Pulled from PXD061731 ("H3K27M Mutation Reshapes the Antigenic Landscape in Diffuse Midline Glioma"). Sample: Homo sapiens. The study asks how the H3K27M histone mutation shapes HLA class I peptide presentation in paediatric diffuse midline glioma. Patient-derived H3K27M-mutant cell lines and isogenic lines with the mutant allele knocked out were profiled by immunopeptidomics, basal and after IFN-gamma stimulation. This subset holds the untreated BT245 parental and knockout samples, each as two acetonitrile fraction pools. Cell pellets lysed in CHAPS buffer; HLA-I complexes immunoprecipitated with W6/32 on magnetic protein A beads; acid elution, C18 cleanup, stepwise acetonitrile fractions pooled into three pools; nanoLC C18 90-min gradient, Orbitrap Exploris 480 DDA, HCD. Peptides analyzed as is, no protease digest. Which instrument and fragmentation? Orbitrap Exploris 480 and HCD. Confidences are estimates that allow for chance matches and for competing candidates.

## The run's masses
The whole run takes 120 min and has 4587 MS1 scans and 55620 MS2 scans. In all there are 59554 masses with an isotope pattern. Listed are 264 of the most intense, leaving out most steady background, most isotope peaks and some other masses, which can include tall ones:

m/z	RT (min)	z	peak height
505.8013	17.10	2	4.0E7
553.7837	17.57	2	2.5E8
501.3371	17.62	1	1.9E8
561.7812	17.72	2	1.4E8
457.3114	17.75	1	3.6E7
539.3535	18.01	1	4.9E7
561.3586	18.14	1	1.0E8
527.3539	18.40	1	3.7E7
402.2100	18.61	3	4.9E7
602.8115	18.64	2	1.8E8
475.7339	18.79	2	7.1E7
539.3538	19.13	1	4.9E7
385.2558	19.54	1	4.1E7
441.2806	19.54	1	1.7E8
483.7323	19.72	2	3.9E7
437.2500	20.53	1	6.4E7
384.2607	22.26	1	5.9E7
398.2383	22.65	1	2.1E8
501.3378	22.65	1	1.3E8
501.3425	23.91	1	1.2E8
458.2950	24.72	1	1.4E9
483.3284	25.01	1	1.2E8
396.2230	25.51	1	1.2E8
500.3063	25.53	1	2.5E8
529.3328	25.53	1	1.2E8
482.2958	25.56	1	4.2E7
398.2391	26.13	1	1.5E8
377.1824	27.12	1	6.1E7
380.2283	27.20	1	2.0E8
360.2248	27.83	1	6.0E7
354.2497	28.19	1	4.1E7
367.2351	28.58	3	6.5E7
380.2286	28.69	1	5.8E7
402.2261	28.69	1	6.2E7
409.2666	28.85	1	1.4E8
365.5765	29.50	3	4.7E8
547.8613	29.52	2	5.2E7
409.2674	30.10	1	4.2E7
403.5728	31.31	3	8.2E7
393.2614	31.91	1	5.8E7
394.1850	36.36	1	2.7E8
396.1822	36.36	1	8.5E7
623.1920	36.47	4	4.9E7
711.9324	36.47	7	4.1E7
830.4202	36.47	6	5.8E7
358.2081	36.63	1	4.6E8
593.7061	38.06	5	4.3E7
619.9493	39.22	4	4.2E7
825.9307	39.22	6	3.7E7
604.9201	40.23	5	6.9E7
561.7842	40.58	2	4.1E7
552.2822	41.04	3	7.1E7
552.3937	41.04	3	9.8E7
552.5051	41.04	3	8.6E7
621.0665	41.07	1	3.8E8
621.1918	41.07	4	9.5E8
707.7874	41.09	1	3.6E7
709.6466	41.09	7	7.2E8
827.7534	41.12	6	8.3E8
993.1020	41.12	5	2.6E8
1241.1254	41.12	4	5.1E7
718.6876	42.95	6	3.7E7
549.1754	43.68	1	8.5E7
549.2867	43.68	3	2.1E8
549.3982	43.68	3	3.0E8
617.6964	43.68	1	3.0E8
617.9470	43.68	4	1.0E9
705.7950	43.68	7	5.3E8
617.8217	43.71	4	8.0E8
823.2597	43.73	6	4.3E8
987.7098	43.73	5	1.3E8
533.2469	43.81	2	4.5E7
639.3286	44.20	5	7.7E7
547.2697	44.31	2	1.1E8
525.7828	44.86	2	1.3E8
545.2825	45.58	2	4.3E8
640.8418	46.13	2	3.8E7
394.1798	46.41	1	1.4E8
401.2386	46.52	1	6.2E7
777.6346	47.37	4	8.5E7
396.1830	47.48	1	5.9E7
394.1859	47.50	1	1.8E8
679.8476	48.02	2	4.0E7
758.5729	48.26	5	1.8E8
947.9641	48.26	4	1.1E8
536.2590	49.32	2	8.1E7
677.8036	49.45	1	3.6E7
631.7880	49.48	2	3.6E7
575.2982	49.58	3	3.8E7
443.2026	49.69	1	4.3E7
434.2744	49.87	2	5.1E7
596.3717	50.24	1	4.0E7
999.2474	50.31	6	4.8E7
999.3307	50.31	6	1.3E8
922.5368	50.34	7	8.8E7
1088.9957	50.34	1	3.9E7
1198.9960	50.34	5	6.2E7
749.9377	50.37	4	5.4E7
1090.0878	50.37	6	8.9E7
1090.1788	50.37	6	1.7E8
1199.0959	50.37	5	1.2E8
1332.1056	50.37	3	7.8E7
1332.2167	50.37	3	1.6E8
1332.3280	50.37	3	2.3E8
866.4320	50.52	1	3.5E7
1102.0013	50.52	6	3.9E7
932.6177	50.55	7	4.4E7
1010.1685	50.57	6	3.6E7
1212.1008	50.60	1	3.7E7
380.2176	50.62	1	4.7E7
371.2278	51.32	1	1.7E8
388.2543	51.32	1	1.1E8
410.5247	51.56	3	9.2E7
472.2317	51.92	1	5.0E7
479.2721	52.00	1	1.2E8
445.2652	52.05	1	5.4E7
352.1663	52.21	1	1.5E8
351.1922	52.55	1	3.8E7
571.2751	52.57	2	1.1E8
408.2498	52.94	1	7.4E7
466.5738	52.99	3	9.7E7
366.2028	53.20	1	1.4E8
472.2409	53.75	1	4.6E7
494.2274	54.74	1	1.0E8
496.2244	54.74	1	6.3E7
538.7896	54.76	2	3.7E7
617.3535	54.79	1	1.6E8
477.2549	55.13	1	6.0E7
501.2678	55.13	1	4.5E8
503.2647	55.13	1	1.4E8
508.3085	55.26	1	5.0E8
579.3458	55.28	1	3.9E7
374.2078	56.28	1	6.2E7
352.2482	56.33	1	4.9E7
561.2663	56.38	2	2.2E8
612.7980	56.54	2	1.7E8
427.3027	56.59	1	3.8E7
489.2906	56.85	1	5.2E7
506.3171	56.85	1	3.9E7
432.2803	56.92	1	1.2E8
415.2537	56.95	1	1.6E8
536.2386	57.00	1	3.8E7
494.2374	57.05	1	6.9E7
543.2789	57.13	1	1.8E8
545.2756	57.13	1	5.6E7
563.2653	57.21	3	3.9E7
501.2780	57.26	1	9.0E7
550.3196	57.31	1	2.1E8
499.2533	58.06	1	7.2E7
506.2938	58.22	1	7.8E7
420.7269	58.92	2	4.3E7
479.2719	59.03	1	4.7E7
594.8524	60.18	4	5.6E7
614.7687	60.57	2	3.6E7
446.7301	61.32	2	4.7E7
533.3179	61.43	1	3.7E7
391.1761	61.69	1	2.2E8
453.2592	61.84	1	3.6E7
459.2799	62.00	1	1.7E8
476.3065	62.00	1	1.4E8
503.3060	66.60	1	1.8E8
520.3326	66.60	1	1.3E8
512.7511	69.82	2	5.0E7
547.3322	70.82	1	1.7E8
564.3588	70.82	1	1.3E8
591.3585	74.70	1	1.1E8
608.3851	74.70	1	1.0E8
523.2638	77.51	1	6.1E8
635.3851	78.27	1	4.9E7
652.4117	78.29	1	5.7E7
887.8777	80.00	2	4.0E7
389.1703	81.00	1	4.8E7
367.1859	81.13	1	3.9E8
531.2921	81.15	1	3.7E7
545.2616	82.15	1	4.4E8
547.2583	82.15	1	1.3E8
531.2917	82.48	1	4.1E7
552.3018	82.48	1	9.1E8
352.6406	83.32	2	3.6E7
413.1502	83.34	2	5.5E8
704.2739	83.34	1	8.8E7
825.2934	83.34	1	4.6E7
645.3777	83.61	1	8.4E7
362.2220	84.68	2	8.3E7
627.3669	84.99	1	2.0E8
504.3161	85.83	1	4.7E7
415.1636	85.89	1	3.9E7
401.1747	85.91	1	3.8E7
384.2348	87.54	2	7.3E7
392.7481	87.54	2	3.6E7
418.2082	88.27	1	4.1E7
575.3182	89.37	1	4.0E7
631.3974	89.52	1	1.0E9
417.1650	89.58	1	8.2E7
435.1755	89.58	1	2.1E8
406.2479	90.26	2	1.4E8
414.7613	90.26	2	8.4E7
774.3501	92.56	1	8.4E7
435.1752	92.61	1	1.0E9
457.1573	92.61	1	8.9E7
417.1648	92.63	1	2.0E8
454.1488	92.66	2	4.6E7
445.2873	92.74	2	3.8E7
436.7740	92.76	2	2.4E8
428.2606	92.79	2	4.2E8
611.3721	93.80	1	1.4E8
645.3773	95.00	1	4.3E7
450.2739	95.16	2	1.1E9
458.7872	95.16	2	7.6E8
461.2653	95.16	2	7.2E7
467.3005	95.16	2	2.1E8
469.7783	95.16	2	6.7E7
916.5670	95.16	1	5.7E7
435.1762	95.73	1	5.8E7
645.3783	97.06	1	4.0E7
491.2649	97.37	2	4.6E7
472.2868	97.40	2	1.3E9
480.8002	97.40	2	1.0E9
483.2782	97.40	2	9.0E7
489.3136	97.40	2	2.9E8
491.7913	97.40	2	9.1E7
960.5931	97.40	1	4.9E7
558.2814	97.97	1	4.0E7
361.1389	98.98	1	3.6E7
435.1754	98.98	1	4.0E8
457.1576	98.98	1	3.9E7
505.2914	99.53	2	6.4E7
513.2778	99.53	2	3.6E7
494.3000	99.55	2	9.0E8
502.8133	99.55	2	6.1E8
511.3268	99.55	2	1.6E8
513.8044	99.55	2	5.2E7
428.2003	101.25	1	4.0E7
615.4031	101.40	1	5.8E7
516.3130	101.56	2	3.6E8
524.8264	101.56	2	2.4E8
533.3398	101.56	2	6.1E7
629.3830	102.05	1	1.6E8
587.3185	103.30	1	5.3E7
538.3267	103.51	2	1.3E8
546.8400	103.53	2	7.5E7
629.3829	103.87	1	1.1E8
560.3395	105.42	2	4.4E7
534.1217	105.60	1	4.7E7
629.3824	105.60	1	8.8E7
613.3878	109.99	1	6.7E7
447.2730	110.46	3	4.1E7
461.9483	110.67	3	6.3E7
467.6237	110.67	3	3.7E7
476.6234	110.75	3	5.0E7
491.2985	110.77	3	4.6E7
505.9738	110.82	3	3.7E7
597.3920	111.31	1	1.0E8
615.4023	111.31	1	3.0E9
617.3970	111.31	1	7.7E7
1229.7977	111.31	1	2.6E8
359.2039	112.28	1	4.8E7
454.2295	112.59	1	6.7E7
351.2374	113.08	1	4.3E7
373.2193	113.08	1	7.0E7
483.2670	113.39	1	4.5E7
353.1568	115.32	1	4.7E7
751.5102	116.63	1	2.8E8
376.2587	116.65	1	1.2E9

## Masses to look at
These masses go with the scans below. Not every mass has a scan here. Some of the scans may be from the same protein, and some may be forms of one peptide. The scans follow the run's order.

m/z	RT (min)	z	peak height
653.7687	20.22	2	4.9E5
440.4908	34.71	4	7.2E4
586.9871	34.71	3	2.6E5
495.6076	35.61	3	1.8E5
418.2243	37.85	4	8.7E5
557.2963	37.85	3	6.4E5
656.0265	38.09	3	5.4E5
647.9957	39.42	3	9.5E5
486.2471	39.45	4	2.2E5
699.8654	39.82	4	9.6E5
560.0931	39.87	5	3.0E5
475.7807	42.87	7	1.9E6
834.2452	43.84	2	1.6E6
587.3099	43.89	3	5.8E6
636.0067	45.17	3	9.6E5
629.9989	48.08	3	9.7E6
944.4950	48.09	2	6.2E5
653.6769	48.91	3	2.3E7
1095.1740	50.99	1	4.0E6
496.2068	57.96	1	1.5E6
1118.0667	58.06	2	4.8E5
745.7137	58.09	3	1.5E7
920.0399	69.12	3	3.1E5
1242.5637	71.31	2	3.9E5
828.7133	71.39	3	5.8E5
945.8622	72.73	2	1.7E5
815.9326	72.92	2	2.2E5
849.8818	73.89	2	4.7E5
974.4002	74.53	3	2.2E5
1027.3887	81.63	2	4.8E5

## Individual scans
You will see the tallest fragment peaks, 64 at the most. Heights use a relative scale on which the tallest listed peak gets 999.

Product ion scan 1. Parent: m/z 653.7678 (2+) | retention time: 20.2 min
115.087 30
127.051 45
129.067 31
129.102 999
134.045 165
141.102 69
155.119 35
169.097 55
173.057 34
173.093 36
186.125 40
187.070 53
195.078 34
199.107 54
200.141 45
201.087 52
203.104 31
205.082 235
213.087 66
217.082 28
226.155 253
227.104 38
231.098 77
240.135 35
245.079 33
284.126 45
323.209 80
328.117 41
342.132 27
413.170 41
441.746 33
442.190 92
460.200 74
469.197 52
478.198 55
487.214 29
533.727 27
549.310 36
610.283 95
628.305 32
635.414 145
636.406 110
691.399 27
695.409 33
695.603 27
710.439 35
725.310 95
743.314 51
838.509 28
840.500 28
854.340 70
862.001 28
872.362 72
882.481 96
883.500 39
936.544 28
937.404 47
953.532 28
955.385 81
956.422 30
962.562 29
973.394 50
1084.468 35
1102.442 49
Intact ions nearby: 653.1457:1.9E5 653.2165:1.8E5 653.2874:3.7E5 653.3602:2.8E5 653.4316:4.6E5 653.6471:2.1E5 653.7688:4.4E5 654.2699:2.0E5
Rank 1: ESKDPADETEAD
Estimated probability: 0.99
Peaks accounted for:
| m/z | ion |
|---|---|
| 134.045 | y1 |
| 187.070 | y2-H2O |
| 205.082 | y2 |
| 217.082 | b2 |
| 284.126 | internal DPA |
| 442.190 | b4-H2O |
| 460.200 | b4 |
| 478.198 | b9-H2O^2 |
| 487.214 | b9^2 |
| 610.283 | b6-H2O |
| 628.305 | b6 |
| 725.310 | b7-H2O |
| 743.314 | b7 |
| 854.340 | b8-H2O |
| 872.362 | b8 |
| 955.385 | b9-H2O |
| 973.394 | b9 |
| 1102.442 | b10 |

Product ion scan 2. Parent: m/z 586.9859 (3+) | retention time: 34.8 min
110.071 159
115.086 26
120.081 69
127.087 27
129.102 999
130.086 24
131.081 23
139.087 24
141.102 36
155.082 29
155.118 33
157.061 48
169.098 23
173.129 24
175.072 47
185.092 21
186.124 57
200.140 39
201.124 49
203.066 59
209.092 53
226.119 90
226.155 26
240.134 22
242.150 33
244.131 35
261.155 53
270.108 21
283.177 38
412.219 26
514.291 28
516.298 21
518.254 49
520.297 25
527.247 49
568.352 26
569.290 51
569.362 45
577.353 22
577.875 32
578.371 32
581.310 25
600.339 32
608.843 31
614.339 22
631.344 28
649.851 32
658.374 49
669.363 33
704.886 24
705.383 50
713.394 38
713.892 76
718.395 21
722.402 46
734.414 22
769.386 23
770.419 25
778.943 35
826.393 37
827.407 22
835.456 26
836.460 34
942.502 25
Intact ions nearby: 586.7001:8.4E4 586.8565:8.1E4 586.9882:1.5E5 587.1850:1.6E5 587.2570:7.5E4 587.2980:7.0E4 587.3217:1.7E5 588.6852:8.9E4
Rank 1: SDIQVKELEKRASGQA
Estimated probability: 0.90
Peaks accounted for:
| m/z | ion |
|---|---|
| 175.072 | a2 |
| 203.066 | b2 |
| 581.310 | prec-NH3^3 |
| 608.843 | y11^2 |
| 649.851 | y12-NH3^2 |
| 658.374 | y12^2 |
| 713.394 | y13-H2O^2 |
| 713.892 | y13-NH3^2 |
| 722.402 | y13^2 |
| 770.419 | y14-NH3^2 |
| 778.943 | y14^2 |
| 835.456 | b15^2 |
| 836.460 | y15^2 |
| 942.502 | y9-NH3 |

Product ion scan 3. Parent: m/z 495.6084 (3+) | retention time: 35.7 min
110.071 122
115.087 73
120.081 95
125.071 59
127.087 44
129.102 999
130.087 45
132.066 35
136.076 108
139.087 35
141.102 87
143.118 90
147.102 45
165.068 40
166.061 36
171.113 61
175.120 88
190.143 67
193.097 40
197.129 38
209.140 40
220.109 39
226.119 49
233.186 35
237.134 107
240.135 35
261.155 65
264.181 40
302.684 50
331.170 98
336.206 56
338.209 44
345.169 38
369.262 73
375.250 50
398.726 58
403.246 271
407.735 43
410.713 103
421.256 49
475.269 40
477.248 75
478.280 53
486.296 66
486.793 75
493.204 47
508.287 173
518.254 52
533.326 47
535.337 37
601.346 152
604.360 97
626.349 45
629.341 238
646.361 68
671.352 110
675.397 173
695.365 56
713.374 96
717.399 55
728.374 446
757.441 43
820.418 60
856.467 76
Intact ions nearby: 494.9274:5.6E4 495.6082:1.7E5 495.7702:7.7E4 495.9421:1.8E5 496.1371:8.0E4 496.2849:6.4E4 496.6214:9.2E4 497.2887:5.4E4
Rank 1: RVFPEKGYSFVR
Estimated probability: 0.99
Peaks accounted for:
| m/z | ion |
|---|---|
| 120.081 | b2-NH3^2 |
| 136.076 | immonium Y |
| 175.120 | y1 |
| 375.250 | a3 |
| 398.726 | b7-H2O^2 |
| 403.246 | b3 |
| 407.735 | b7^2 |
| 421.256 | y3 |
| 508.287 | y4 |
| 601.346 | a5 |
| 629.341 | b5 |
| 671.352 | y5 |
| 728.374 | y6 |
| 757.441 | b6 |
| 856.467 | y7 |

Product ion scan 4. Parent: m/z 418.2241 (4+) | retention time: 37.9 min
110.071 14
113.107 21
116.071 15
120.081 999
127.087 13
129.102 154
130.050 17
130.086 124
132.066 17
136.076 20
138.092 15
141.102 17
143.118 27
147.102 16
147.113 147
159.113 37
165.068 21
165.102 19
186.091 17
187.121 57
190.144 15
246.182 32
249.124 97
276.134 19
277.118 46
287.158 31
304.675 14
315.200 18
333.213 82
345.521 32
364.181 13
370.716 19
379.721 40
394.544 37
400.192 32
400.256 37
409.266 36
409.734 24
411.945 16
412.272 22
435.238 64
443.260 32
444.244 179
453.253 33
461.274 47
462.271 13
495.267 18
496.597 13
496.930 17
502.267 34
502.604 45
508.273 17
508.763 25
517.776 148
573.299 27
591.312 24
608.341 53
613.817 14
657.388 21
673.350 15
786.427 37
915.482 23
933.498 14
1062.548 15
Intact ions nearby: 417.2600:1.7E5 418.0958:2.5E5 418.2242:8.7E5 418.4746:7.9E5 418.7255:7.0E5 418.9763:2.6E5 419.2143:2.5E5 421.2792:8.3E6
Rank 1: FEEMRKAGIFQSVK
Estimated probability: 0.99
Peaks accounted for:
| m/z | ion |
|---|---|
| 120.081 | immonium F |
| 129.102 | y1-H2O |
| 130.086 | y1-NH3 |
| 147.113 | y1 |
| 246.182 | y2 |
| 249.124 | a2 |
| 276.134 | internal FQ |
| 277.118 | b2 |
| 304.675 | y5^2 |
| 315.200 | y3-H2O |
| 333.213 | y3 |
| 443.260 | y4-H2O |
| 444.244 | y4-NH3 |
| 461.274 | y4 |
| 508.273 | y13^3 |
| 591.312 | y5-NH3 |
| 608.341 | y5 |
| 1062.548 | b9 |

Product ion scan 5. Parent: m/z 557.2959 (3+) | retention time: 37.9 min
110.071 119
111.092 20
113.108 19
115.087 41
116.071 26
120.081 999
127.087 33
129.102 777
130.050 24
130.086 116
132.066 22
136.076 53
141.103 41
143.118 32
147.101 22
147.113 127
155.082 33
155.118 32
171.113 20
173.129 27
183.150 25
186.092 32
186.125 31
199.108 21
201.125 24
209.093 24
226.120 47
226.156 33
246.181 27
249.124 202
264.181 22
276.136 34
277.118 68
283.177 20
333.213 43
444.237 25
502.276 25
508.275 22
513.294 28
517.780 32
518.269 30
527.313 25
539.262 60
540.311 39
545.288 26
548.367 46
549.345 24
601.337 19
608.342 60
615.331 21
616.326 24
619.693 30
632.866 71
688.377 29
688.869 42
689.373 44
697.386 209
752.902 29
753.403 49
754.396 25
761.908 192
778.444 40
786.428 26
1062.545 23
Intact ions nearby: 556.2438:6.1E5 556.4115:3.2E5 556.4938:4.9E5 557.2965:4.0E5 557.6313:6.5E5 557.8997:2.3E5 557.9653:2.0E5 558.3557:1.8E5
Same neutral mass as scan 4, at another charge and at about the same time. The peaks in common include that scan's b2, b9, y1, y2, y3, y5 and y13^3.
Rank 1: FEEMRKAGIFQSVK
Estimated probability: 0.99
Peaks accounted for:
| m/z | ion |
|---|---|
| 120.081 | immonium F |
| 129.102 | y1-H2O |
| 130.086 | y1-NH3 |
| 143.118 | internal GI-CO |
| 147.113 | y1 |
| 171.113 | internal GI |
| 246.181 | y2 |
| 249.124 | a2 |
| 276.136 | internal FQ |
| 277.118 | b2 |
| 333.213 | y3 |
| 508.275 | y13^3 |
| 545.288 | internal EMRK |
| 608.342 | y5 |
| 632.866 | y11^2 |
| 688.377 | y12-H2O^2 |
| 688.869 | y12-NH3^2 |
| 689.373 | y12-NH3^2 M+1 |
| 697.386 | y12^2 |
| 752.902 | y13-H2O^2 |
| 753.403 | y13-NH3^2 |
| 761.908 | y13^2 |
| 778.444 | y7 |
| 1062.545 | b9 |

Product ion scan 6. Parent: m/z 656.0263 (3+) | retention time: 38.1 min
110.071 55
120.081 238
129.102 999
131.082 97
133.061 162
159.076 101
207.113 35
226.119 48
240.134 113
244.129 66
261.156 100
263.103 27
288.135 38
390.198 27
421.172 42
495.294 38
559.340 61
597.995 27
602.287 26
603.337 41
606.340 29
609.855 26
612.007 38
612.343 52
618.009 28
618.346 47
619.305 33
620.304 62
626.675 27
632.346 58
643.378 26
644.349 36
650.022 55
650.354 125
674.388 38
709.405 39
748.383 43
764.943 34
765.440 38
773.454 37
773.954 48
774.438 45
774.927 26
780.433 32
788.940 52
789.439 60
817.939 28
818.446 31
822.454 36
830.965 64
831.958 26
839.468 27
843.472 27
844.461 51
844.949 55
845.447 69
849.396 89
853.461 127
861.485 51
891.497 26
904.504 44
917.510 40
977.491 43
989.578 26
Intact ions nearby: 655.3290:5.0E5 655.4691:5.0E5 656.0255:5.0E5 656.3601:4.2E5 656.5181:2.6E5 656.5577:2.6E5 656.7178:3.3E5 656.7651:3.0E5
Rank 1: ASFDKAKLKKTETQEKN
Estimated probability: 0.99
Peaks accounted for:
| m/z | ion |
|---|---|
| 120.081 | immonium F |
| 131.082 | y2^2 |
| 133.061 | y1 |
| 159.076 | b2 |
| 244.129 | y2-NH3 |
| 261.156 | y2 |
| 263.103 | internal FD |
| 288.135 | b3-H2O |
| 390.198 | y3 |
| 421.172 | b4 |
| 495.294 | b9^2 |
| 559.340 | b10^2 |
| 603.337 | y15^3 |
| 619.305 | y5 |
| 620.304 | b6 |
| 632.346 | y16^3 |
| 650.022 | prec-H2O^3 |
| 650.354 | prec-NH3^3 |
| 674.388 | b12^2 |
| 709.405 | y12^2 |
| 764.943 | y13-NH3^2 |
| 765.440 | y13-NH3^2 M+1 |
| 773.454 | y13^2 |
| 773.954 | y13^2 M+1 |
| 780.433 | b14-NH3^2 |
| 788.940 | b14^2 |
| 789.439 | b14^2 M+1 |
| 822.454 | y14-NH3^2 |
| 830.965 | y14^2 |
| 843.472 | b8-H2O |
| 844.461 | b8-NH3 |
| 844.949 | b15-NH3^2 |
| 845.447 | b15-NH3^2 M+1 |
| 849.396 | y7 |
| 853.461 | b15^2 |
| 861.485 | b8 |
| 904.504 | y15^2 |
| 917.510 | b16^2 |
| 977.491 | y8 |
| 989.578 | b9 |

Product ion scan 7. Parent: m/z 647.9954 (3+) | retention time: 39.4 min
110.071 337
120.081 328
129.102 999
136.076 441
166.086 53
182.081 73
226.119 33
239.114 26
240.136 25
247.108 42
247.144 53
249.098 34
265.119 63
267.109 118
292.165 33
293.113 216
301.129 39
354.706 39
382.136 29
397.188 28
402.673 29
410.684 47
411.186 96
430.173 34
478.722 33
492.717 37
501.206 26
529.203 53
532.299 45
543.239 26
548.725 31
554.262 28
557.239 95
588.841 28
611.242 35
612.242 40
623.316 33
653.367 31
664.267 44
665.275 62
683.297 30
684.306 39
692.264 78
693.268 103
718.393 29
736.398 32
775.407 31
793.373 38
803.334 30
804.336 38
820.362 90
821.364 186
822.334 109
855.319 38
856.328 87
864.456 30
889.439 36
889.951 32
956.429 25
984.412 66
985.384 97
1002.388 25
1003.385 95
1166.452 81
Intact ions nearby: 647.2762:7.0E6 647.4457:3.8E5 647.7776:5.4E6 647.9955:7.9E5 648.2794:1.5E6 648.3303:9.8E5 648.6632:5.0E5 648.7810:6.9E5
Rank 1: HEKEVLQKAIEENNNF
Estimated probability: 0.99
Peaks accounted for:
| m/z | ion |
|---|---|
| 110.071 | immonium H |
| 120.081 | immonium F |
| 166.086 | y1 |
| 239.114 | a2 |
| 249.098 | b2-H2O |
| 267.109 | b2 |
| 532.299 | b9^2 |
| 588.841 | b10^2 |
| 623.316 | b5 |
| 653.367 | b11^2 |
| 718.393 | b6-H2O |
| 736.398 | b6 |
| 864.456 | b7 |

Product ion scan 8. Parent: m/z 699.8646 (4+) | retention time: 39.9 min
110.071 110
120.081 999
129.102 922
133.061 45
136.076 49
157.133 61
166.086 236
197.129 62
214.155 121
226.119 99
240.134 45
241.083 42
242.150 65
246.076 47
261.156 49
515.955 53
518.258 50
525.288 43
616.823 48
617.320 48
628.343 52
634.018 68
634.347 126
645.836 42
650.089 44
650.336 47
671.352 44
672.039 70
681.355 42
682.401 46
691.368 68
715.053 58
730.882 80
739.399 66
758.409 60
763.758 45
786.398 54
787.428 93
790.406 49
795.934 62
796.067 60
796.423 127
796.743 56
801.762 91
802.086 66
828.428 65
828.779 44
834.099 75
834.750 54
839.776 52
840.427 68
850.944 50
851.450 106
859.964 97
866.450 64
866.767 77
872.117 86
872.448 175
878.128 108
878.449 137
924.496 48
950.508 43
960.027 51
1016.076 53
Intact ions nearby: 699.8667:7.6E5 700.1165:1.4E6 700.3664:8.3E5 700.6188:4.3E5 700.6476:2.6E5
Rank 1: QLAEKREHEKEVLQKAIEENNNF
Estimated probability: 0.90
Peaks accounted for:
| m/z | ion |
|---|---|
| 110.071 | immonium H |
| 120.081 | immonium F |
| 166.086 | y1 |
| 214.155 | a2 |
| 242.150 | b2 |
| 616.823 | b10-NH3^2 |
| 617.320 | b10-NH3^2 M+1 |
| 681.355 | b11-NH3^2 |
| 730.882 | b12-NH3^2 |
| 739.399 | b12^2 |
| 787.428 | b13-NH3^2 |
| 795.934 | b13^2 |
| 801.762 | b20^3 |
| 839.776 | b21^3 |
| 851.450 | b14-NH3^2 |
| 859.964 | b14^2 |
| 1016.076 | b17^2 |

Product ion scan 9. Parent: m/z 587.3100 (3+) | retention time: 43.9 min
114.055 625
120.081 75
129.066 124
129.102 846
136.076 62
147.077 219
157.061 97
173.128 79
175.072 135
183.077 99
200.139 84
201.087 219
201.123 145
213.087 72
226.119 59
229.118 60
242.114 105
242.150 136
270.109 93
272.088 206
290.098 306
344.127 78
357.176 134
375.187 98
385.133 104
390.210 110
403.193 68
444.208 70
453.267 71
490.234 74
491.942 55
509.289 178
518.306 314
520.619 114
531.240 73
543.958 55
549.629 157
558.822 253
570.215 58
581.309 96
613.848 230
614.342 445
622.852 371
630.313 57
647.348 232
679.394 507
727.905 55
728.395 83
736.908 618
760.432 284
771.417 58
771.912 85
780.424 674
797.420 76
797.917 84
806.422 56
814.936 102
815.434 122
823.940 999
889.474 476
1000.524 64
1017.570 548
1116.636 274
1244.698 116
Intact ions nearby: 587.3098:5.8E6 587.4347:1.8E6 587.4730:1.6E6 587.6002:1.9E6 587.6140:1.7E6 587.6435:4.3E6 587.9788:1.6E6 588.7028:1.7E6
Rank 1: [Acetyl]-ASSDIQVKELEKRASG
Estimated probability: 0.99
Peaks accounted for:
| m/z | ion |
|---|---|
| 114.055 | b1 |
| 147.077 | internal SS-CO |
| 157.061 | internal SS-H2O |
| 175.072 | internal SS |
| 183.077 | b2-H2O |
| 201.087 | b2 |
| 201.123 | internal DI-CO |
| 229.118 | internal DI |
| 242.150 | internal IQ |
| 270.109 | b3-H2O |
| 272.088 | internal SSD-H2O |
| 290.098 | internal SSD |
| 357.176 | internal DIQ |
| 385.133 | b4-H2O |
| 390.210 | y4 |
| 444.208 | internal SDIQ |
| 509.289 | y9^2 |
| 518.306 | y5 |
| 520.619 | y14^3 |
| 549.629 | y15^3 |
| 558.822 | y10^2 |
| 581.309 | prec-H2O^3 |
| 613.848 | y11-H2O^2 |
| 614.342 | y11-NH3^2 |
| 622.852 | y11^2 |
| 647.348 | y6 |
| 679.394 | y12^2 |
| 727.905 | y13-H2O^2 |
| 728.395 | y13-NH3^2 |
| 736.908 | y13^2 |
| 760.432 | y7 |
| 771.417 | y14-H2O^2 |
| 771.912 | y14-NH3^2 |
| 780.424 | y14^2 |
| 814.936 | y15-H2O^2 |
| 815.434 | y15-NH3^2 |
| 823.940 | y15^2 |
| 889.474 | y8 |
| 1017.570 | y9 |
| 1116.636 | y10 |
| 1244.698 | y11 |

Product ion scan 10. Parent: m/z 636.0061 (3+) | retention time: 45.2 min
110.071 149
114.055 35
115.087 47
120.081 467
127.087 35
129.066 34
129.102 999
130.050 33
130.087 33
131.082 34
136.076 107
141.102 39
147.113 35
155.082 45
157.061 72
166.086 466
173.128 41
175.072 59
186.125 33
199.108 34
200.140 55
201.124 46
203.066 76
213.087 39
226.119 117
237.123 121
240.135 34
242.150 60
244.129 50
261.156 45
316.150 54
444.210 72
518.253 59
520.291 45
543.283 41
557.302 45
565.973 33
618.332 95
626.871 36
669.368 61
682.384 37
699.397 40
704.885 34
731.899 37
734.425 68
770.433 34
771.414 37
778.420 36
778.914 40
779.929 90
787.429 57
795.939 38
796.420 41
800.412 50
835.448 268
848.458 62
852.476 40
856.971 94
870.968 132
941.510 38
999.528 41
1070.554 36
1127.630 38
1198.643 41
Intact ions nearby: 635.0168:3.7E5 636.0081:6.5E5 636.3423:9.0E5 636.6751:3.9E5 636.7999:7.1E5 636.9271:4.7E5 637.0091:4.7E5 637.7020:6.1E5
Compared with scan 2, the neutral mass is about 147.06 Da heavier. The peaks in common include that scan's b2 and b15^2. Shifted by that mass, divided by the ion's charge: scan 2's y12^2 to 731.899 (y13^2 here), y13^2 to 795.939 (y14^2 here), y14^2 to 852.476 (y15^2 here).
Rank 1: SDIQVKELEKRASGQAF
Estimated probability: 0.99
Peaks accounted for:
| m/z | ion |
|---|---|
| 120.081 | immonium F |
| 166.086 | y1 |
| 175.072 | a2 |
| 203.066 | b2 |
| 237.123 | y2 |
| 316.150 | b3 |
| 444.210 | b4 |
| 543.283 | b5 |
| 618.332 | y11^2 |
| 699.397 | b12^2 |
| 731.899 | y13^2 |
| 771.414 | b14^2 |
| 787.429 | y14-NH3^2 |
| 795.939 | y14^2 |
| 800.412 | b7 |
| 835.448 | b15^2 |
| 852.476 | y15^2 |
| 870.968 | b16^2 |

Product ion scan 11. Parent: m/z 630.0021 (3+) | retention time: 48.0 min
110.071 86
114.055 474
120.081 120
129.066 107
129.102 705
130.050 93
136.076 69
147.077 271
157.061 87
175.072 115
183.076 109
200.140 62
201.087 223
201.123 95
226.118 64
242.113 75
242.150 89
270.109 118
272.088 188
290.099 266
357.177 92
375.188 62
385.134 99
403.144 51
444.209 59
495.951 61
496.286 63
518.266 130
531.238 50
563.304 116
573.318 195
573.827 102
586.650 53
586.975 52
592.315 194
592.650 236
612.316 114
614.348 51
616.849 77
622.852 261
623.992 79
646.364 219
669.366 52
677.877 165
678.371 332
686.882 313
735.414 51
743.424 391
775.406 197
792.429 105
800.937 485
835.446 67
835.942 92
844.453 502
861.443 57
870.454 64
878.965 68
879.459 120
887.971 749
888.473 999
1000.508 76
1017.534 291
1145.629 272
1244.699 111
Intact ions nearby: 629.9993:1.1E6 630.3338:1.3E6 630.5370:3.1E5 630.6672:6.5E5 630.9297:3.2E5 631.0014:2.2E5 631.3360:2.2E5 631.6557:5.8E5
Compared with scan 9, this peptide measures about 128.08 Da heavier. The peaks in common include scan 9's b1 and b2. Shifted by that mass, divided by the ion's charge: scan 9's y6 to 775.406 (y7 here), y8 to 1017.534 (y9 here), y9 to 1145.629 (y10 here), y9^2 to 573.318 (y10^2 here), y10 to 1244.699 (y11 here).
Rank 1: [Acetyl]-ASSDIQVKELEKRASGQ
Estimated probability: 0.99
Peaks accounted for:
| m/z | ion |
|---|---|
| 114.055 | b1 |
| 129.066 | y1-H2O |
| 130.050 | y1-NH3 |
| 147.077 | y1 |
| 157.061 | internal SS-H2O |
| 175.072 | internal SS |
| 183.076 | b2-H2O |
| 201.087 | b2 |
| 242.150 | internal IQ |
| 270.109 | b3-H2O |
| 272.088 | internal SSD-H2O |
| 290.099 | internal SSD |
| 357.177 | internal DIQ |
| 385.134 | b4-H2O |
| 403.144 | b4 |
| 444.209 | internal SDIQ |
| 518.266 | y5 |
| 563.304 | y15^3 |
| 573.318 | y10^2 |
| 592.315 | y16^3 |
| 592.650 | y16^3 M+1 |
| 622.852 | y11^2 |
| 623.992 | prec-H2O^3 |
| 646.364 | y6 |
| 677.877 | y12-H2O^2 |
| 678.371 | y12-NH3^2 |
| 686.882 | y12^2 |
| 743.424 | y13^2 |
| 775.406 | y7 |
| 792.429 | y14-NH3^2 |
| 800.937 | y14^2 |
| 835.446 | y15-H2O^2 |
| 835.942 | y15-NH3^2 |
| 844.453 | y15^2 |
| 878.965 | y16-H2O^2 |
| 879.459 | y16-NH3^2 |
| 887.971 | y16^2 |
| 888.473 | y16^2 M+1 |
| 1017.534 | y9 |
| 1145.629 | y10 |
| 1244.699 | y11 |

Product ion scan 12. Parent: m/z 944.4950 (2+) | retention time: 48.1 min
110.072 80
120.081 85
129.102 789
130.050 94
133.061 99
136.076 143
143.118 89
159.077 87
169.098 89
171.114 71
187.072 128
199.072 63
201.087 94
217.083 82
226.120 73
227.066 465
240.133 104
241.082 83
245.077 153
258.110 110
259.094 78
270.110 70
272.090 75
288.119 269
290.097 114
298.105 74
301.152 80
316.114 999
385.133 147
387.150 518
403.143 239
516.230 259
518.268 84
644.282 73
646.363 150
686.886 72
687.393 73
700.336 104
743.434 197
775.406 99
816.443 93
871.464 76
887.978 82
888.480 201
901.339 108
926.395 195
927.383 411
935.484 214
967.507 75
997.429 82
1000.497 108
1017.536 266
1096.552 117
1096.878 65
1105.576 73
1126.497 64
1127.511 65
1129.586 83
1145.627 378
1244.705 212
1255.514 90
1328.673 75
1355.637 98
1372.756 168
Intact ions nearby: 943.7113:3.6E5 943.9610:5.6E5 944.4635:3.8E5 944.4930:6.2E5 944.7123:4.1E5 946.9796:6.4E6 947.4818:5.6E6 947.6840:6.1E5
The same neutral mass as scan 11, at another charge and at about the same time. The peaks in common include that scan's y5, y6, y7, y9, y10, y11, y12^2 and y16^2.
Rank 1: [Acetyl]-ASSDIQVKELEKRASGQ
Estimated probability: 0.99
Peaks accounted for:
| m/z | ion |
|---|---|
| 130.050 | y1-NH3 |
| 187.072 | y2-NH3 |
| 201.087 | b2 |
| 270.110 | b3-H2O |
| 272.090 | internal SSD-H2O |
| 288.119 | b3 |
| 290.097 | internal SSD |
| 385.133 | b4-H2O |
| 403.143 | b4 |
| 516.230 | b5 |
| 518.268 | y5 |
| 644.282 | b6 |
| 646.363 | y6 |
| 686.886 | y12^2 |
| 687.393 | y12^2 M+1 |
| 775.406 | y7 |
| 871.464 | b8 |
| 887.978 | y16^2 |
| 888.480 | y8 |
| 935.484 | prec-H2O^2 |
| 1000.497 | b9 |
| 1017.536 | y9 |
| 1096.552 | b10-NH3 |
| 1145.627 | y10 |
| 1244.705 | y11 |
| 1372.756 | y12 |

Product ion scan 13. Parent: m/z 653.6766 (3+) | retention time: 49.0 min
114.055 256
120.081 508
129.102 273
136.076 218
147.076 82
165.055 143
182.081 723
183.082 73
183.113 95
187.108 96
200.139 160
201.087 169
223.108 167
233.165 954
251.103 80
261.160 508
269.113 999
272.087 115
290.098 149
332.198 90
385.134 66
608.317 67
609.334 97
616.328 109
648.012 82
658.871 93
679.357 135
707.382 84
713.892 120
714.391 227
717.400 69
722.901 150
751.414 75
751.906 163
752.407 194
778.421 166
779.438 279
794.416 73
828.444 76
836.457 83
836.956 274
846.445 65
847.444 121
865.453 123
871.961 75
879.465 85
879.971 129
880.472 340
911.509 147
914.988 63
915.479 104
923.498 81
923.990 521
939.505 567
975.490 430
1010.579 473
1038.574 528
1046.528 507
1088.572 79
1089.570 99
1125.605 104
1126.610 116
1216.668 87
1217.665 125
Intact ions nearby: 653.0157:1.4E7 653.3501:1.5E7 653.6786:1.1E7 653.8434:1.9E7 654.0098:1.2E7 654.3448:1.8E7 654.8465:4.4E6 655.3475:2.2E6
Relative to scan 11, this peptide measures about 71.02 Da heavier. The peaks in common include scan 11's b1 and b2. Moved by the same mass, divided by the ion's charge: that scan's y6 to 717.400 (y7 here), y7 to 846.445 (y8 here), y9 to 1088.572 (y10 here), y10 to 1216.668 (y11 here), y14^2 to 836.457 (y15^2 here).
Rank 1: [Acetyl]-ASSDIQVKELEKRASGQA
Estimated probability: 0.90
Peaks accounted for:
| m/z | ion |
|---|---|
| 114.055 | b1 |
| 201.087 | b2 |
| 385.134 | b4-H2O |
| 713.892 | y13-NH3^2 |
| 717.400 | y7 |
| 836.457 | y15^2 |
| 846.445 | y8 |
| 879.971 | y16^2 |
| 923.498 | y17^2 |
| 1088.572 | y10 |
| 1089.570 | y10 M+1 |
| 1216.668 | y11 |
| 1217.665 | y11 M+1 |

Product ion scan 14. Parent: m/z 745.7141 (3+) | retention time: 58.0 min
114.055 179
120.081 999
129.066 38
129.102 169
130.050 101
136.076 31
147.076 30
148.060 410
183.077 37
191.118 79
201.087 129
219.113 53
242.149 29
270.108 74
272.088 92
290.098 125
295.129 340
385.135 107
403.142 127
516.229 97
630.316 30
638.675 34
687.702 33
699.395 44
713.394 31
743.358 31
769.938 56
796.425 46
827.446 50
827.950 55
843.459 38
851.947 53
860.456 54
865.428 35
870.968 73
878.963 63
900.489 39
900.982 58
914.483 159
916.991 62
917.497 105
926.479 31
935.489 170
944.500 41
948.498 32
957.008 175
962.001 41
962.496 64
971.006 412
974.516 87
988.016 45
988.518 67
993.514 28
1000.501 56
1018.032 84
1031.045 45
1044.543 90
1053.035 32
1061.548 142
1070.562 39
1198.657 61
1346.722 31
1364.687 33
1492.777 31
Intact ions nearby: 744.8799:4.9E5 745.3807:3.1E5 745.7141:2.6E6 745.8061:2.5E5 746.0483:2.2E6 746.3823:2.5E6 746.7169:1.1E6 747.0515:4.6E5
Relative to scan 13, the neutral mass is about 276.11 Da heavier. The peaks in common include scan 13's b1 and b2. Shifted by that mass, divided by the ion's charge: that scan's y7 to 993.514 (y9 here), y10 to 1364.687 (y12 here), y11 to 1492.777 (y13 here), y15^2 to 974.516 (y17^2 here), y16^2 to 1018.032 (y18^2 here).
Rank 1: [Acetyl]-ASSDIQVKELEKRASGQAFE
Estimated probability: 0.99
Peaks accounted for:
| m/z | ion |
|---|---|
| 114.055 | b1 |
| 120.081 | immonium F |
| 130.050 | y1-H2O |
| 148.060 | y1 |
| 183.077 | b2-H2O |
| 191.118 | internal AF-CO |
| 201.087 | b2 |
| 219.113 | internal AF |
| 242.149 | internal IQ |
| 270.108 | b3-H2O |
| 272.088 | internal SSD-H2O |
| 290.098 | internal SSD |
| 295.129 | y2 |
| 385.135 | b4-H2O |
| 403.142 | b4 |
| 516.229 | b5 |
| 743.358 | b7 |
| 796.425 | y14^2 |
| 851.947 | y15-NH3^2 |
| 860.456 | y15^2 |
| 865.428 | y8 |
| 916.991 | y16^2 |
| 917.497 | y16^2 M+1 |
| 926.479 | b17-H2O^2 |
| 935.489 | b17^2 |
| 962.001 | b18-H2O^2 |
| 962.496 | b18-NH3^2 |
| 971.006 | b18^2 |
| 974.516 | y17^2 |
| 993.514 | y9 |
| 1000.501 | b9 |
| 1018.032 | y18^2 |
| 1044.543 | b19^2 |
| 1053.035 | y19-NH3^2 |
| 1061.548 | y19^2 |
| 1364.687 | y12 |
| 1492.777 | y13 |

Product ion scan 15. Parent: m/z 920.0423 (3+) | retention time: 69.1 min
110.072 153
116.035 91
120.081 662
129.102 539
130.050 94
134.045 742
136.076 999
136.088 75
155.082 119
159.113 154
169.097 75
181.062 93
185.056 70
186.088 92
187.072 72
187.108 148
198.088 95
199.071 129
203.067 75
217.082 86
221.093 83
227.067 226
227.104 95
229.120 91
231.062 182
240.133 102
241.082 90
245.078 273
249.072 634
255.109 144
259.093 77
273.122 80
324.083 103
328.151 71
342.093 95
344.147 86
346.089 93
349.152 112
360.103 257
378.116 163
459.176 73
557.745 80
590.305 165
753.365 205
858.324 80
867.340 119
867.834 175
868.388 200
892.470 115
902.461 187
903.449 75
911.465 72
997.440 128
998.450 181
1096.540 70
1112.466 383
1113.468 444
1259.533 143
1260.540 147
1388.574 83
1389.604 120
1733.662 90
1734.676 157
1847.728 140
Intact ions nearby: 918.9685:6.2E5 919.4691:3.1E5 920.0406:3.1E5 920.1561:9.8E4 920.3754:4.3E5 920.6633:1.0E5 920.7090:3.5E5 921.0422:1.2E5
Rank 1: VRGYNYDEDFEDDDLYGQSVEDD
Estimated probability: 0.99
Peaks accounted for:
| m/z | ion |
|---|---|
| 116.035 | y1-H2O |
| 120.081 | b2-NH3^2 |
| 134.045 | y1 |
| 136.076 | immonium Y |
| 159.113 | internal SV-CO |
| 169.097 | internal SV-H2O |
| 186.088 | internal GQ |
| 187.108 | internal SV |
| 217.082 | internal DE-CO |
| 221.093 | internal GY |
| 227.067 | internal DE-H2O |
| 229.120 | internal DL |
| 231.062 | y2-H2O |
| 245.078 | internal DE |
| 249.072 | y2 |
| 344.147 | internal DDL |
| 346.089 | internal DDD |
| 349.152 | internal YGQ |
| 360.103 | y3-H2O |
| 378.116 | y3 |
| 459.176 | y4-H2O |
| 590.305 | b5 |
| 753.365 | b6 |
| 858.324 | b14-H2O^2 |
| 867.340 | b14^2 |
| 867.834 | b14^2 M+1 |
| 868.388 | b7 |
| 997.440 | b8 |
| 1112.466 | b9 |
| 1113.468 | b9 M+1 |
| 1259.533 | b10 |
| 1260.540 | b10 M+1 |
| 1388.574 | b11 |
| 1733.662 | b14 |
| 1734.676 | b14 M+1 |

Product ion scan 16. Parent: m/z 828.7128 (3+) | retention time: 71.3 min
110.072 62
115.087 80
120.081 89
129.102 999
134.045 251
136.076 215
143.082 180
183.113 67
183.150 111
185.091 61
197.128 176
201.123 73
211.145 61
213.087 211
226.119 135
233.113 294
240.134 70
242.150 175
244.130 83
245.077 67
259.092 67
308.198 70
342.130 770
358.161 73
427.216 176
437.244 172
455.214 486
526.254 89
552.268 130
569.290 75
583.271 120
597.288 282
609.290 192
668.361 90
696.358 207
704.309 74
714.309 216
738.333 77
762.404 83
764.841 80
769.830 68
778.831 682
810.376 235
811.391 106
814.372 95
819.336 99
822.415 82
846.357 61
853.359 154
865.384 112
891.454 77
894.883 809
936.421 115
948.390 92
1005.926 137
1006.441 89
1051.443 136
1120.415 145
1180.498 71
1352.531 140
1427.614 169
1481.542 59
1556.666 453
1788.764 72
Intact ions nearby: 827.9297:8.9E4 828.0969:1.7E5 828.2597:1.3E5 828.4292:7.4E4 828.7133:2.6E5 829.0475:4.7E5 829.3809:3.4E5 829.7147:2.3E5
Rank 1: AAVPDEIPPLEGDEDASRMEEVD
Estimated probability: 0.99
Peaks accounted for:
| m/z | ion |
|---|---|
| 115.087 | a2 |
| 134.045 | y1 |
| 143.082 | b2 |
| 233.113 | y2 |
| 242.150 | b3 |
| 308.198 | internal IPP |
| 342.130 | internal PDE |
| 358.161 | internal DEI |
| 437.244 | internal EIPP |
| 455.214 | internal PDEI |
| 552.268 | internal PDEIP |
| 583.271 | b6 |
| 609.290 | internal PPLEGD |
| 668.361 | a7 |
| 696.358 | b7 |
| 846.357 | y15^2 |
| 865.384 | y7 |
| 894.883 | y16^2 |
| 936.421 | y8 |
| 1051.443 | y9 |
| 1352.531 | y12 |
| 1788.764 | y16 |

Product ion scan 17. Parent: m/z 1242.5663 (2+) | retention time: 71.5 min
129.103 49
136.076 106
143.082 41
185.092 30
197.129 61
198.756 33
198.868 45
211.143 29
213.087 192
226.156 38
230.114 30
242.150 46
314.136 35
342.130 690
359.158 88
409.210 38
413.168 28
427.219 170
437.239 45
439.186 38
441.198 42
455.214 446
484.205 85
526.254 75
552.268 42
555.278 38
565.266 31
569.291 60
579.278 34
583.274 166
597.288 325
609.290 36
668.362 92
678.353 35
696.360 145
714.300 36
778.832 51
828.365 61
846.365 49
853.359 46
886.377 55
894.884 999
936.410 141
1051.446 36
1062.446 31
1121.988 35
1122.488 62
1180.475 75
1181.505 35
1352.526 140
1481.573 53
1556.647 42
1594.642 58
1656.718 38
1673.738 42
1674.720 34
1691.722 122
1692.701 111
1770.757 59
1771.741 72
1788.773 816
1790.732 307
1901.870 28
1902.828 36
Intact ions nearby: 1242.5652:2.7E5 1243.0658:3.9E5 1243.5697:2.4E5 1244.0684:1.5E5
Same neutral mass as scan 16, at another charge and at about the same time. The peaks in common include that scan's b6, b7, y8, y9, y12, y15^2, y16 and y16^2.
Rank 1: AAVPDEIPPLEGDEDASRMEEVD
Estimated probability: 0.99
Peaks accounted for:
| m/z | ion |
|---|---|
| 143.082 | b2 |
| 185.092 | internal PD-CO |
| 197.129 | internal VP |
| 211.143 | internal IP |
| 213.087 | internal PD |
| 242.150 | b3 |
| 342.130 | internal PDE |
| 437.239 | internal EIPP |
| 441.198 | internal VPDE |
| 455.214 | internal PDEI |
| 552.268 | internal PDEIP |
| 555.278 | a6 |
| 565.266 | b6-H2O |
| 583.274 | b6 |
| 609.290 | internal PPLEGD |
| 668.362 | a7 |
| 678.353 | b7-H2O |
| 696.360 | b7 |
| 846.365 | y15^2 |
| 886.377 | y16-NH3^2 |
| 894.884 | y16^2 |
| 936.410 | y8 |
| 1051.446 | y9 |
| 1121.988 | y20^2 |
| 1122.488 | y20^2 M+1 |
| 1180.475 | y10 |
| 1352.526 | y12 |
| 1481.573 | y13 |
| 1594.642 | y14 |
| 1691.722 | y15 |
| 1770.757 | y16-H2O |
| 1771.741 | y16-NH3 |
| 1788.773 | y16 |
| 1901.870 | y17 |

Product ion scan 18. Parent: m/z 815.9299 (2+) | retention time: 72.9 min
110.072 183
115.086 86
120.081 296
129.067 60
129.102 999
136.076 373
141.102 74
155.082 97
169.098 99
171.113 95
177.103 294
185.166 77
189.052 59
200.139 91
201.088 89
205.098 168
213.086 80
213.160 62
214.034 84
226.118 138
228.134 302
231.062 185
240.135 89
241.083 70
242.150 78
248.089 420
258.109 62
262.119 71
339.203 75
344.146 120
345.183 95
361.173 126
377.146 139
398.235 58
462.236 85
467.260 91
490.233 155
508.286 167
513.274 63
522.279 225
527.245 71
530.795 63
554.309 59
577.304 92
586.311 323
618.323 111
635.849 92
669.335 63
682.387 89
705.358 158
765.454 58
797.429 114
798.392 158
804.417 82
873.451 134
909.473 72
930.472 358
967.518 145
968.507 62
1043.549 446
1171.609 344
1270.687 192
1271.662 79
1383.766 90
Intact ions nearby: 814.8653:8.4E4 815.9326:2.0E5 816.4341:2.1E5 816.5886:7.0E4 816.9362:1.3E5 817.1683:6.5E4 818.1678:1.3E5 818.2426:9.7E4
Rank 1: GFGDLKSPAGLQVLND
Estimated probability: 0.99
Peaks accounted for:
| m/z | ion |
|---|---|
| 120.081 | immonium F |
| 129.067 | internal AG |
| 141.102 | internal PA-CO |
| 169.098 | internal PA |
| 171.113 | internal GL |
| 177.103 | a2 |
| 185.166 | internal VL-CO |
| 200.139 | internal QV-CO |
| 205.098 | b2 |
| 213.160 | internal VL |
| 226.118 | internal PAG |
| 228.134 | internal QV |
| 231.062 | y2-NH3 |
| 242.150 | internal LQ |
| 248.089 | y2 |
| 262.119 | b3 |
| 339.203 | internal PAGL |
| 344.146 | y3-NH3 |
| 361.173 | y3 |
| 377.146 | b4 |
| 462.236 | a5 |
| 467.260 | internal PAGLQ |
| 490.233 | b5 |
| 513.274 | b11-H2O^2 |
| 522.279 | b11^2 |
| 577.304 | b12-H2O^2 |
| 586.311 | b12^2 |
| 618.323 | b6 |
| 635.849 | b13^2 |
| 705.358 | b7 |
| 873.451 | b9 |
| 909.473 | y9-NH3 |
| 930.472 | b10 |
| 1043.549 | b11 |
| 1171.609 | b12 |
| 1270.687 | b13 |
| 1383.766 | b14 |

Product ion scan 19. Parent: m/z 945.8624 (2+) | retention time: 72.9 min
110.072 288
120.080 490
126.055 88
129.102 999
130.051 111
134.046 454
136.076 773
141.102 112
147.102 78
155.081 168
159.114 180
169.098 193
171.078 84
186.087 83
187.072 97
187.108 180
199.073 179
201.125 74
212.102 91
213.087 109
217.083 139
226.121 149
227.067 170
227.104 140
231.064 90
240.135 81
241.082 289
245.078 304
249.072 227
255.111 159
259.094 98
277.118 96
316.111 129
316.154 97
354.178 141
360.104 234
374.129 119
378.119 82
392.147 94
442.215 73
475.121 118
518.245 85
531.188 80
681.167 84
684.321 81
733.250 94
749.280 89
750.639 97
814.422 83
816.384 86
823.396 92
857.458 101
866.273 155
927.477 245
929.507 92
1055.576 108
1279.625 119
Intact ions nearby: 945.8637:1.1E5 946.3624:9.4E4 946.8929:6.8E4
Against scan 15, this peptide measures about 867.39 Da lighter. Recurring here: scan 15's y1, y2 and y3. Shifted by that mass: that scan's b9 to 245.078 (b2 here), b10 to 392.147 (b3 here), b14 to 866.273 (b7 here).
Rank 1: EDFEDDDLYGQSVEDD
Estimated probability: 0.90
Peaks accounted for:
| m/z | ion |
|---|---|
| 120.080 | immonium F |
| 134.046 | y1 |
| 136.076 | immonium Y |
| 217.083 | a2 |
| 227.067 | b2-H2O |
| 231.064 | y2-H2O |
| 245.078 | b2 |
| 249.072 | y2 |
| 316.154 | internal SVE |
| 360.104 | y3-H2O |
| 378.119 | y3 |
| 392.147 | b3 |
| 866.273 | b7 |

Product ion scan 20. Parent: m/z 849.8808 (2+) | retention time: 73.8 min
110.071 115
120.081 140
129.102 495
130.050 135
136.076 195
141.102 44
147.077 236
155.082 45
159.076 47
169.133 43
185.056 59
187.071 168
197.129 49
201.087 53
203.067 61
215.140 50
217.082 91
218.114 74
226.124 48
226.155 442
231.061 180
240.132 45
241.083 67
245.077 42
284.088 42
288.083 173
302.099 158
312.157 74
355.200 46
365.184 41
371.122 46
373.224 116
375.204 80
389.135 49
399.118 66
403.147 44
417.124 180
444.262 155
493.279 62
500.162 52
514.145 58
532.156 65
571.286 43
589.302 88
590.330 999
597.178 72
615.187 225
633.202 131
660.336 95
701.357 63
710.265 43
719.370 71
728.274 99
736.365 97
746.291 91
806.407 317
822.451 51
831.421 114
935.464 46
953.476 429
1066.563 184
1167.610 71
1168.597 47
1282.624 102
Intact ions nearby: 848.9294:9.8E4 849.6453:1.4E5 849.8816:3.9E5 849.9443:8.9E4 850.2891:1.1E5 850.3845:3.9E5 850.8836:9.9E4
Rank 1: DDGEDTLFSEPKFAQ
Estimated probability: 0.99
Peaks accounted for:
| m/z | ion |
|---|---|
| 120.081 | immonium F |
| 130.050 | y1-NH3 |
| 147.077 | y1 |
| 159.076 | internal GE-CO |
| 187.071 | internal GE |
| 197.129 | internal TL-H2O |
| 201.087 | y2-NH3 |
| 203.067 | a2 |
| 215.140 | internal TL |
| 217.082 | internal DT |
| 218.114 | y2 |
| 226.155 | internal PK |
| 231.061 | b2 |
| 245.077 | internal ED |
| 284.088 | internal DGE-H2O |
| 288.083 | b3 |
| 302.099 | internal DGE |
| 355.200 | internal EPK |
| 365.184 | y3 |
| 373.224 | internal PKF |
| 399.118 | b4-H2O |
| 403.147 | internal GEDT |
| 417.124 | b4 |
| 444.262 | internal PKFA |
| 493.279 | y4 |
| 514.145 | b5-H2O |
| 532.156 | b5 |
| 590.330 | y5 |
| 615.187 | b6-H2O |
| 633.202 | b6 |
| 701.357 | y6-H2O |
| 719.370 | y6 |
| 728.274 | b7-H2O |
| 746.291 | b7 |
| 806.407 | y7 |
| 935.464 | y8-H2O |
| 953.476 | y8 |
| 1066.563 | y9 |
| 1167.610 | y10 |
| 1282.624 | y11 |

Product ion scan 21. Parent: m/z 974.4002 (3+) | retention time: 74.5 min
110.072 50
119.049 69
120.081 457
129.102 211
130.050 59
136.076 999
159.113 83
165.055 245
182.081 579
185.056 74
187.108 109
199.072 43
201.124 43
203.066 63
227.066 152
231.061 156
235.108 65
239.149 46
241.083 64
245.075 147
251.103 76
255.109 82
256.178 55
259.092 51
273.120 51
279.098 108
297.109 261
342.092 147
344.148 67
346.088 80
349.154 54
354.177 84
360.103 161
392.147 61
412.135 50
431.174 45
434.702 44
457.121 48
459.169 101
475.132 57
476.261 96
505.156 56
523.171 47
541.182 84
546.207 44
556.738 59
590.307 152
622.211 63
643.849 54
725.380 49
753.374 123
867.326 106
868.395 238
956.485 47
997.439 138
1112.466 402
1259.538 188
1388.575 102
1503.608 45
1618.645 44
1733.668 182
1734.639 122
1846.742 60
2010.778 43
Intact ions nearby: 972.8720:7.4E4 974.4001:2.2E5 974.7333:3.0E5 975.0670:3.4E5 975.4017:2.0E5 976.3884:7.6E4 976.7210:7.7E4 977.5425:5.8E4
Relative to scan 15, this peptide measures about 163.07 Da heavier. Recurring here: that scan's b6, b7, b8, b9, b10, b11, b14 and b14^2. Shifted by that mass: that scan's y2 to 412.135 (y3 here), y3 to 541.182 (y4 here).
Rank 1: VRGYNYDEDFEDDDLYGQSVEDDY
Estimated probability: 0.90
Peaks accounted for:
| m/z | ion |
|---|---|
| 120.081 | b2-NH3^2 |
| 136.076 | immonium Y |
| 159.113 | internal SV-CO |
| 182.081 | y1 |
| 187.108 | internal SV |
| 203.066 | internal DD-CO |
| 227.066 | internal DE-H2O |
| 231.061 | internal DD |
| 239.149 | b2-NH3 |
| 245.075 | internal DE |
| 255.109 | internal GQS-H2O |
| 256.178 | b2 |
| 273.120 | internal GQS |
| 279.098 | y2-H2O |
| 297.109 | y2 |
| 342.092 | internal DED-H2O |
| 344.148 | internal DDL |
| 346.088 | internal DDD |
| 349.154 | internal YGQ |
| 360.103 | internal DED |
| 392.147 | internal EDF |
| 412.135 | y3 |
| 434.702 | b7^2 |
| 475.132 | internal EDDD |
| 476.261 | b4 |
| 523.171 | y4-H2O |
| 541.182 | y4 |
| 556.738 | b9^2 |
| 590.307 | b5 |
| 725.380 | a6 |
| 753.374 | b6 |
| 867.326 | b14^2 |
| 868.395 | b7 |
| 997.439 | b8 |
| 1112.466 | b9 |
| 1259.538 | b10 |
| 1388.575 | b11 |
| 1503.608 | b12 |
| 1618.645 | b13 |
| 1733.668 | b14 |
| 1846.742 | b15 |

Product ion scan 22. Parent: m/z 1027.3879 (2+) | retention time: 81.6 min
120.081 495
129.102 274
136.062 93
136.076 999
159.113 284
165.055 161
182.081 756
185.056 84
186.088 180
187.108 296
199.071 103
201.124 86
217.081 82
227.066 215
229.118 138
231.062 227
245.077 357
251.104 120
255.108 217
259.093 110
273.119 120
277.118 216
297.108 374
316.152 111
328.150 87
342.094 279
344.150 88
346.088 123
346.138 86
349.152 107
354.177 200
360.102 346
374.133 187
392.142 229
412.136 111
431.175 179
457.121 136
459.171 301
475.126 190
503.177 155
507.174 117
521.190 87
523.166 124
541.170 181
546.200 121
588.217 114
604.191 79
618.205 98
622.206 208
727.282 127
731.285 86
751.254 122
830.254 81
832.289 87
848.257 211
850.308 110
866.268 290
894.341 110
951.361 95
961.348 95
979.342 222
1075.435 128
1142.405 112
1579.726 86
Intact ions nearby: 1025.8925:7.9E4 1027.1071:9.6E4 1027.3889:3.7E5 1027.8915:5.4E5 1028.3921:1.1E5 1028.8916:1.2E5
Against scan 19, the neutral mass is about 163.05 Da heavier. Shared peaks include that scan's b2, b3 and b7. Shifted by that mass: scan 19's y3 to 541.170 (y4 here).
Rank 1: EDFEDDDLYGQSVEDDY
Estimated probability: 0.99
Peaks accounted for:
| m/z | ion |
|---|---|
| 120.081 | immonium F |
| 136.076 | immonium Y |
| 159.113 | internal SV-CO |
| 182.081 | y1 |
| 186.088 | internal GQ |
| 187.108 | internal SV |
| 201.124 | internal DL-CO |
| 217.081 | a2 |
| 227.066 | b2-H2O |
| 229.118 | internal DL |
| 231.062 | internal DD |
| 245.077 | b2 |
| 255.108 | internal GQS-H2O |
| 273.119 | internal GQS |
| 277.118 | internal FE |
| 297.108 | y2 |
| 316.152 | internal SVE |
| 342.094 | internal EDD-H2O |
| 346.088 | internal DDD |
| 349.152 | internal YGQ |
| 360.102 | internal EDD |
| 374.133 | b3-H2O |
| 392.142 | b3 |
| 412.136 | y3 |
| 431.175 | internal SVED |
| 459.171 | internal DDDL |
| 503.177 | b4-H2O |
| 507.174 | internal DFED |
| 521.190 | b4 |
| 523.166 | y4-H2O |
| 541.170 | y4 |
| 618.205 | b5-H2O |
| 727.282 | y6 |
| 751.254 | b6 |
| 848.257 | b7-H2O |
| 866.268 | b7 |
| 894.341 | y8-H2O |
| 951.361 | a8 |
| 961.348 | b8-H2O |
| 979.342 | b8 |
| 1075.435 | y9 |
| 1142.405 | b9 |

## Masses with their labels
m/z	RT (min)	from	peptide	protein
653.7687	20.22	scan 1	ESKDPADETEAD	STMN1
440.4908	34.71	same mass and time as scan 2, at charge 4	SDIQVKELEKRASGQA	STMN1
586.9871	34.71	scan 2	SDIQVKELEKRASGQA	STMN1
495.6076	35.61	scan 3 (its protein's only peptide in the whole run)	RVFPEKGYSFVR	TIAL1 (rests on one peptide)
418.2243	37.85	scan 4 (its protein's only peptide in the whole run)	FEEMRKAGIFQSVK	COX6C (rests on one peptide)
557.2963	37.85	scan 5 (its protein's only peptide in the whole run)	FEEMRKAGIFQSVK	COX6C (rests on one peptide)
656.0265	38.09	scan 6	ASFDKAKLKKTETQEKN	TMSB10
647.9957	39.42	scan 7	HEKEVLQKAIEENNNF	STMN1
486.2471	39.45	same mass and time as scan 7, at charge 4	HEKEVLQKAIEENNNF	STMN1
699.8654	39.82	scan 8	QLAEKREHEKEVLQKAIEENNNF	STMN1
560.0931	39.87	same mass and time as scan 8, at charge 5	QLAEKREHEKEVLQKAIEENNNF	STMN1
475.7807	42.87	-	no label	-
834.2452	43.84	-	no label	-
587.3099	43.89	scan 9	[Acetyl]-ASSDIQVKELEKRASG	STMN1
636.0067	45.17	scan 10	SDIQVKELEKRASGQAF	STMN1
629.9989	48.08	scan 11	[Acetyl]-ASSDIQVKELEKRASGQ	STMN1
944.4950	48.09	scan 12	[Acetyl]-ASSDIQVKELEKRASGQ	STMN1
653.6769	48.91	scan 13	[Acetyl]-ASSDIQVKELEKRASGQA	STMN1
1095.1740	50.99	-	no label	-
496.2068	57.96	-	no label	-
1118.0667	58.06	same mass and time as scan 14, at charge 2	[Acetyl]-ASSDIQVKELEKRASGQAFE	STMN1
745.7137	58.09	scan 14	[Acetyl]-ASSDIQVKELEKRASGQAFE	STMN1
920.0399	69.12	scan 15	VRGYNYDEDFEDDDLYGQSVEDD	HBS1L
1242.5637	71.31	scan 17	AAVPDEIPPLEGDEDASRMEEVD	HSP90AB1
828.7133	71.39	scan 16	AAVPDEIPPLEGDEDASRMEEVD	HSP90AB1
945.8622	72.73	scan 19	EDFEDDDLYGQSVEDD	HBS1L
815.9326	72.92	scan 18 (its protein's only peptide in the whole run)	GFGDLKSPAGLQVLND	EEF1B2 (rests on one peptide)
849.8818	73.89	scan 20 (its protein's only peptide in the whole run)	DDGEDTLFSEPKFAQ	C1orf198 (rests on one peptide)
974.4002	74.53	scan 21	VRGYNYDEDFEDDDLYGQSVEDDY	HBS1L
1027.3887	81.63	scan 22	EDFEDDDLYGQSVEDDY	HBS1L

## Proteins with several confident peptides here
- Scans 1, 2, 7, 8, 9, 10, 11, 12, 13 and 14: 9 peptides of Stathmin (STMN1, P16949). These scans cover residues 2-21, 71-93 and 138-149 of its 149 residues.
- Scans 15, 19, 21 and 22: 4 peptides of HBS1-like protein (HBS1L, Q9Y450). These scans cover residues 7-30 of its 684 residues.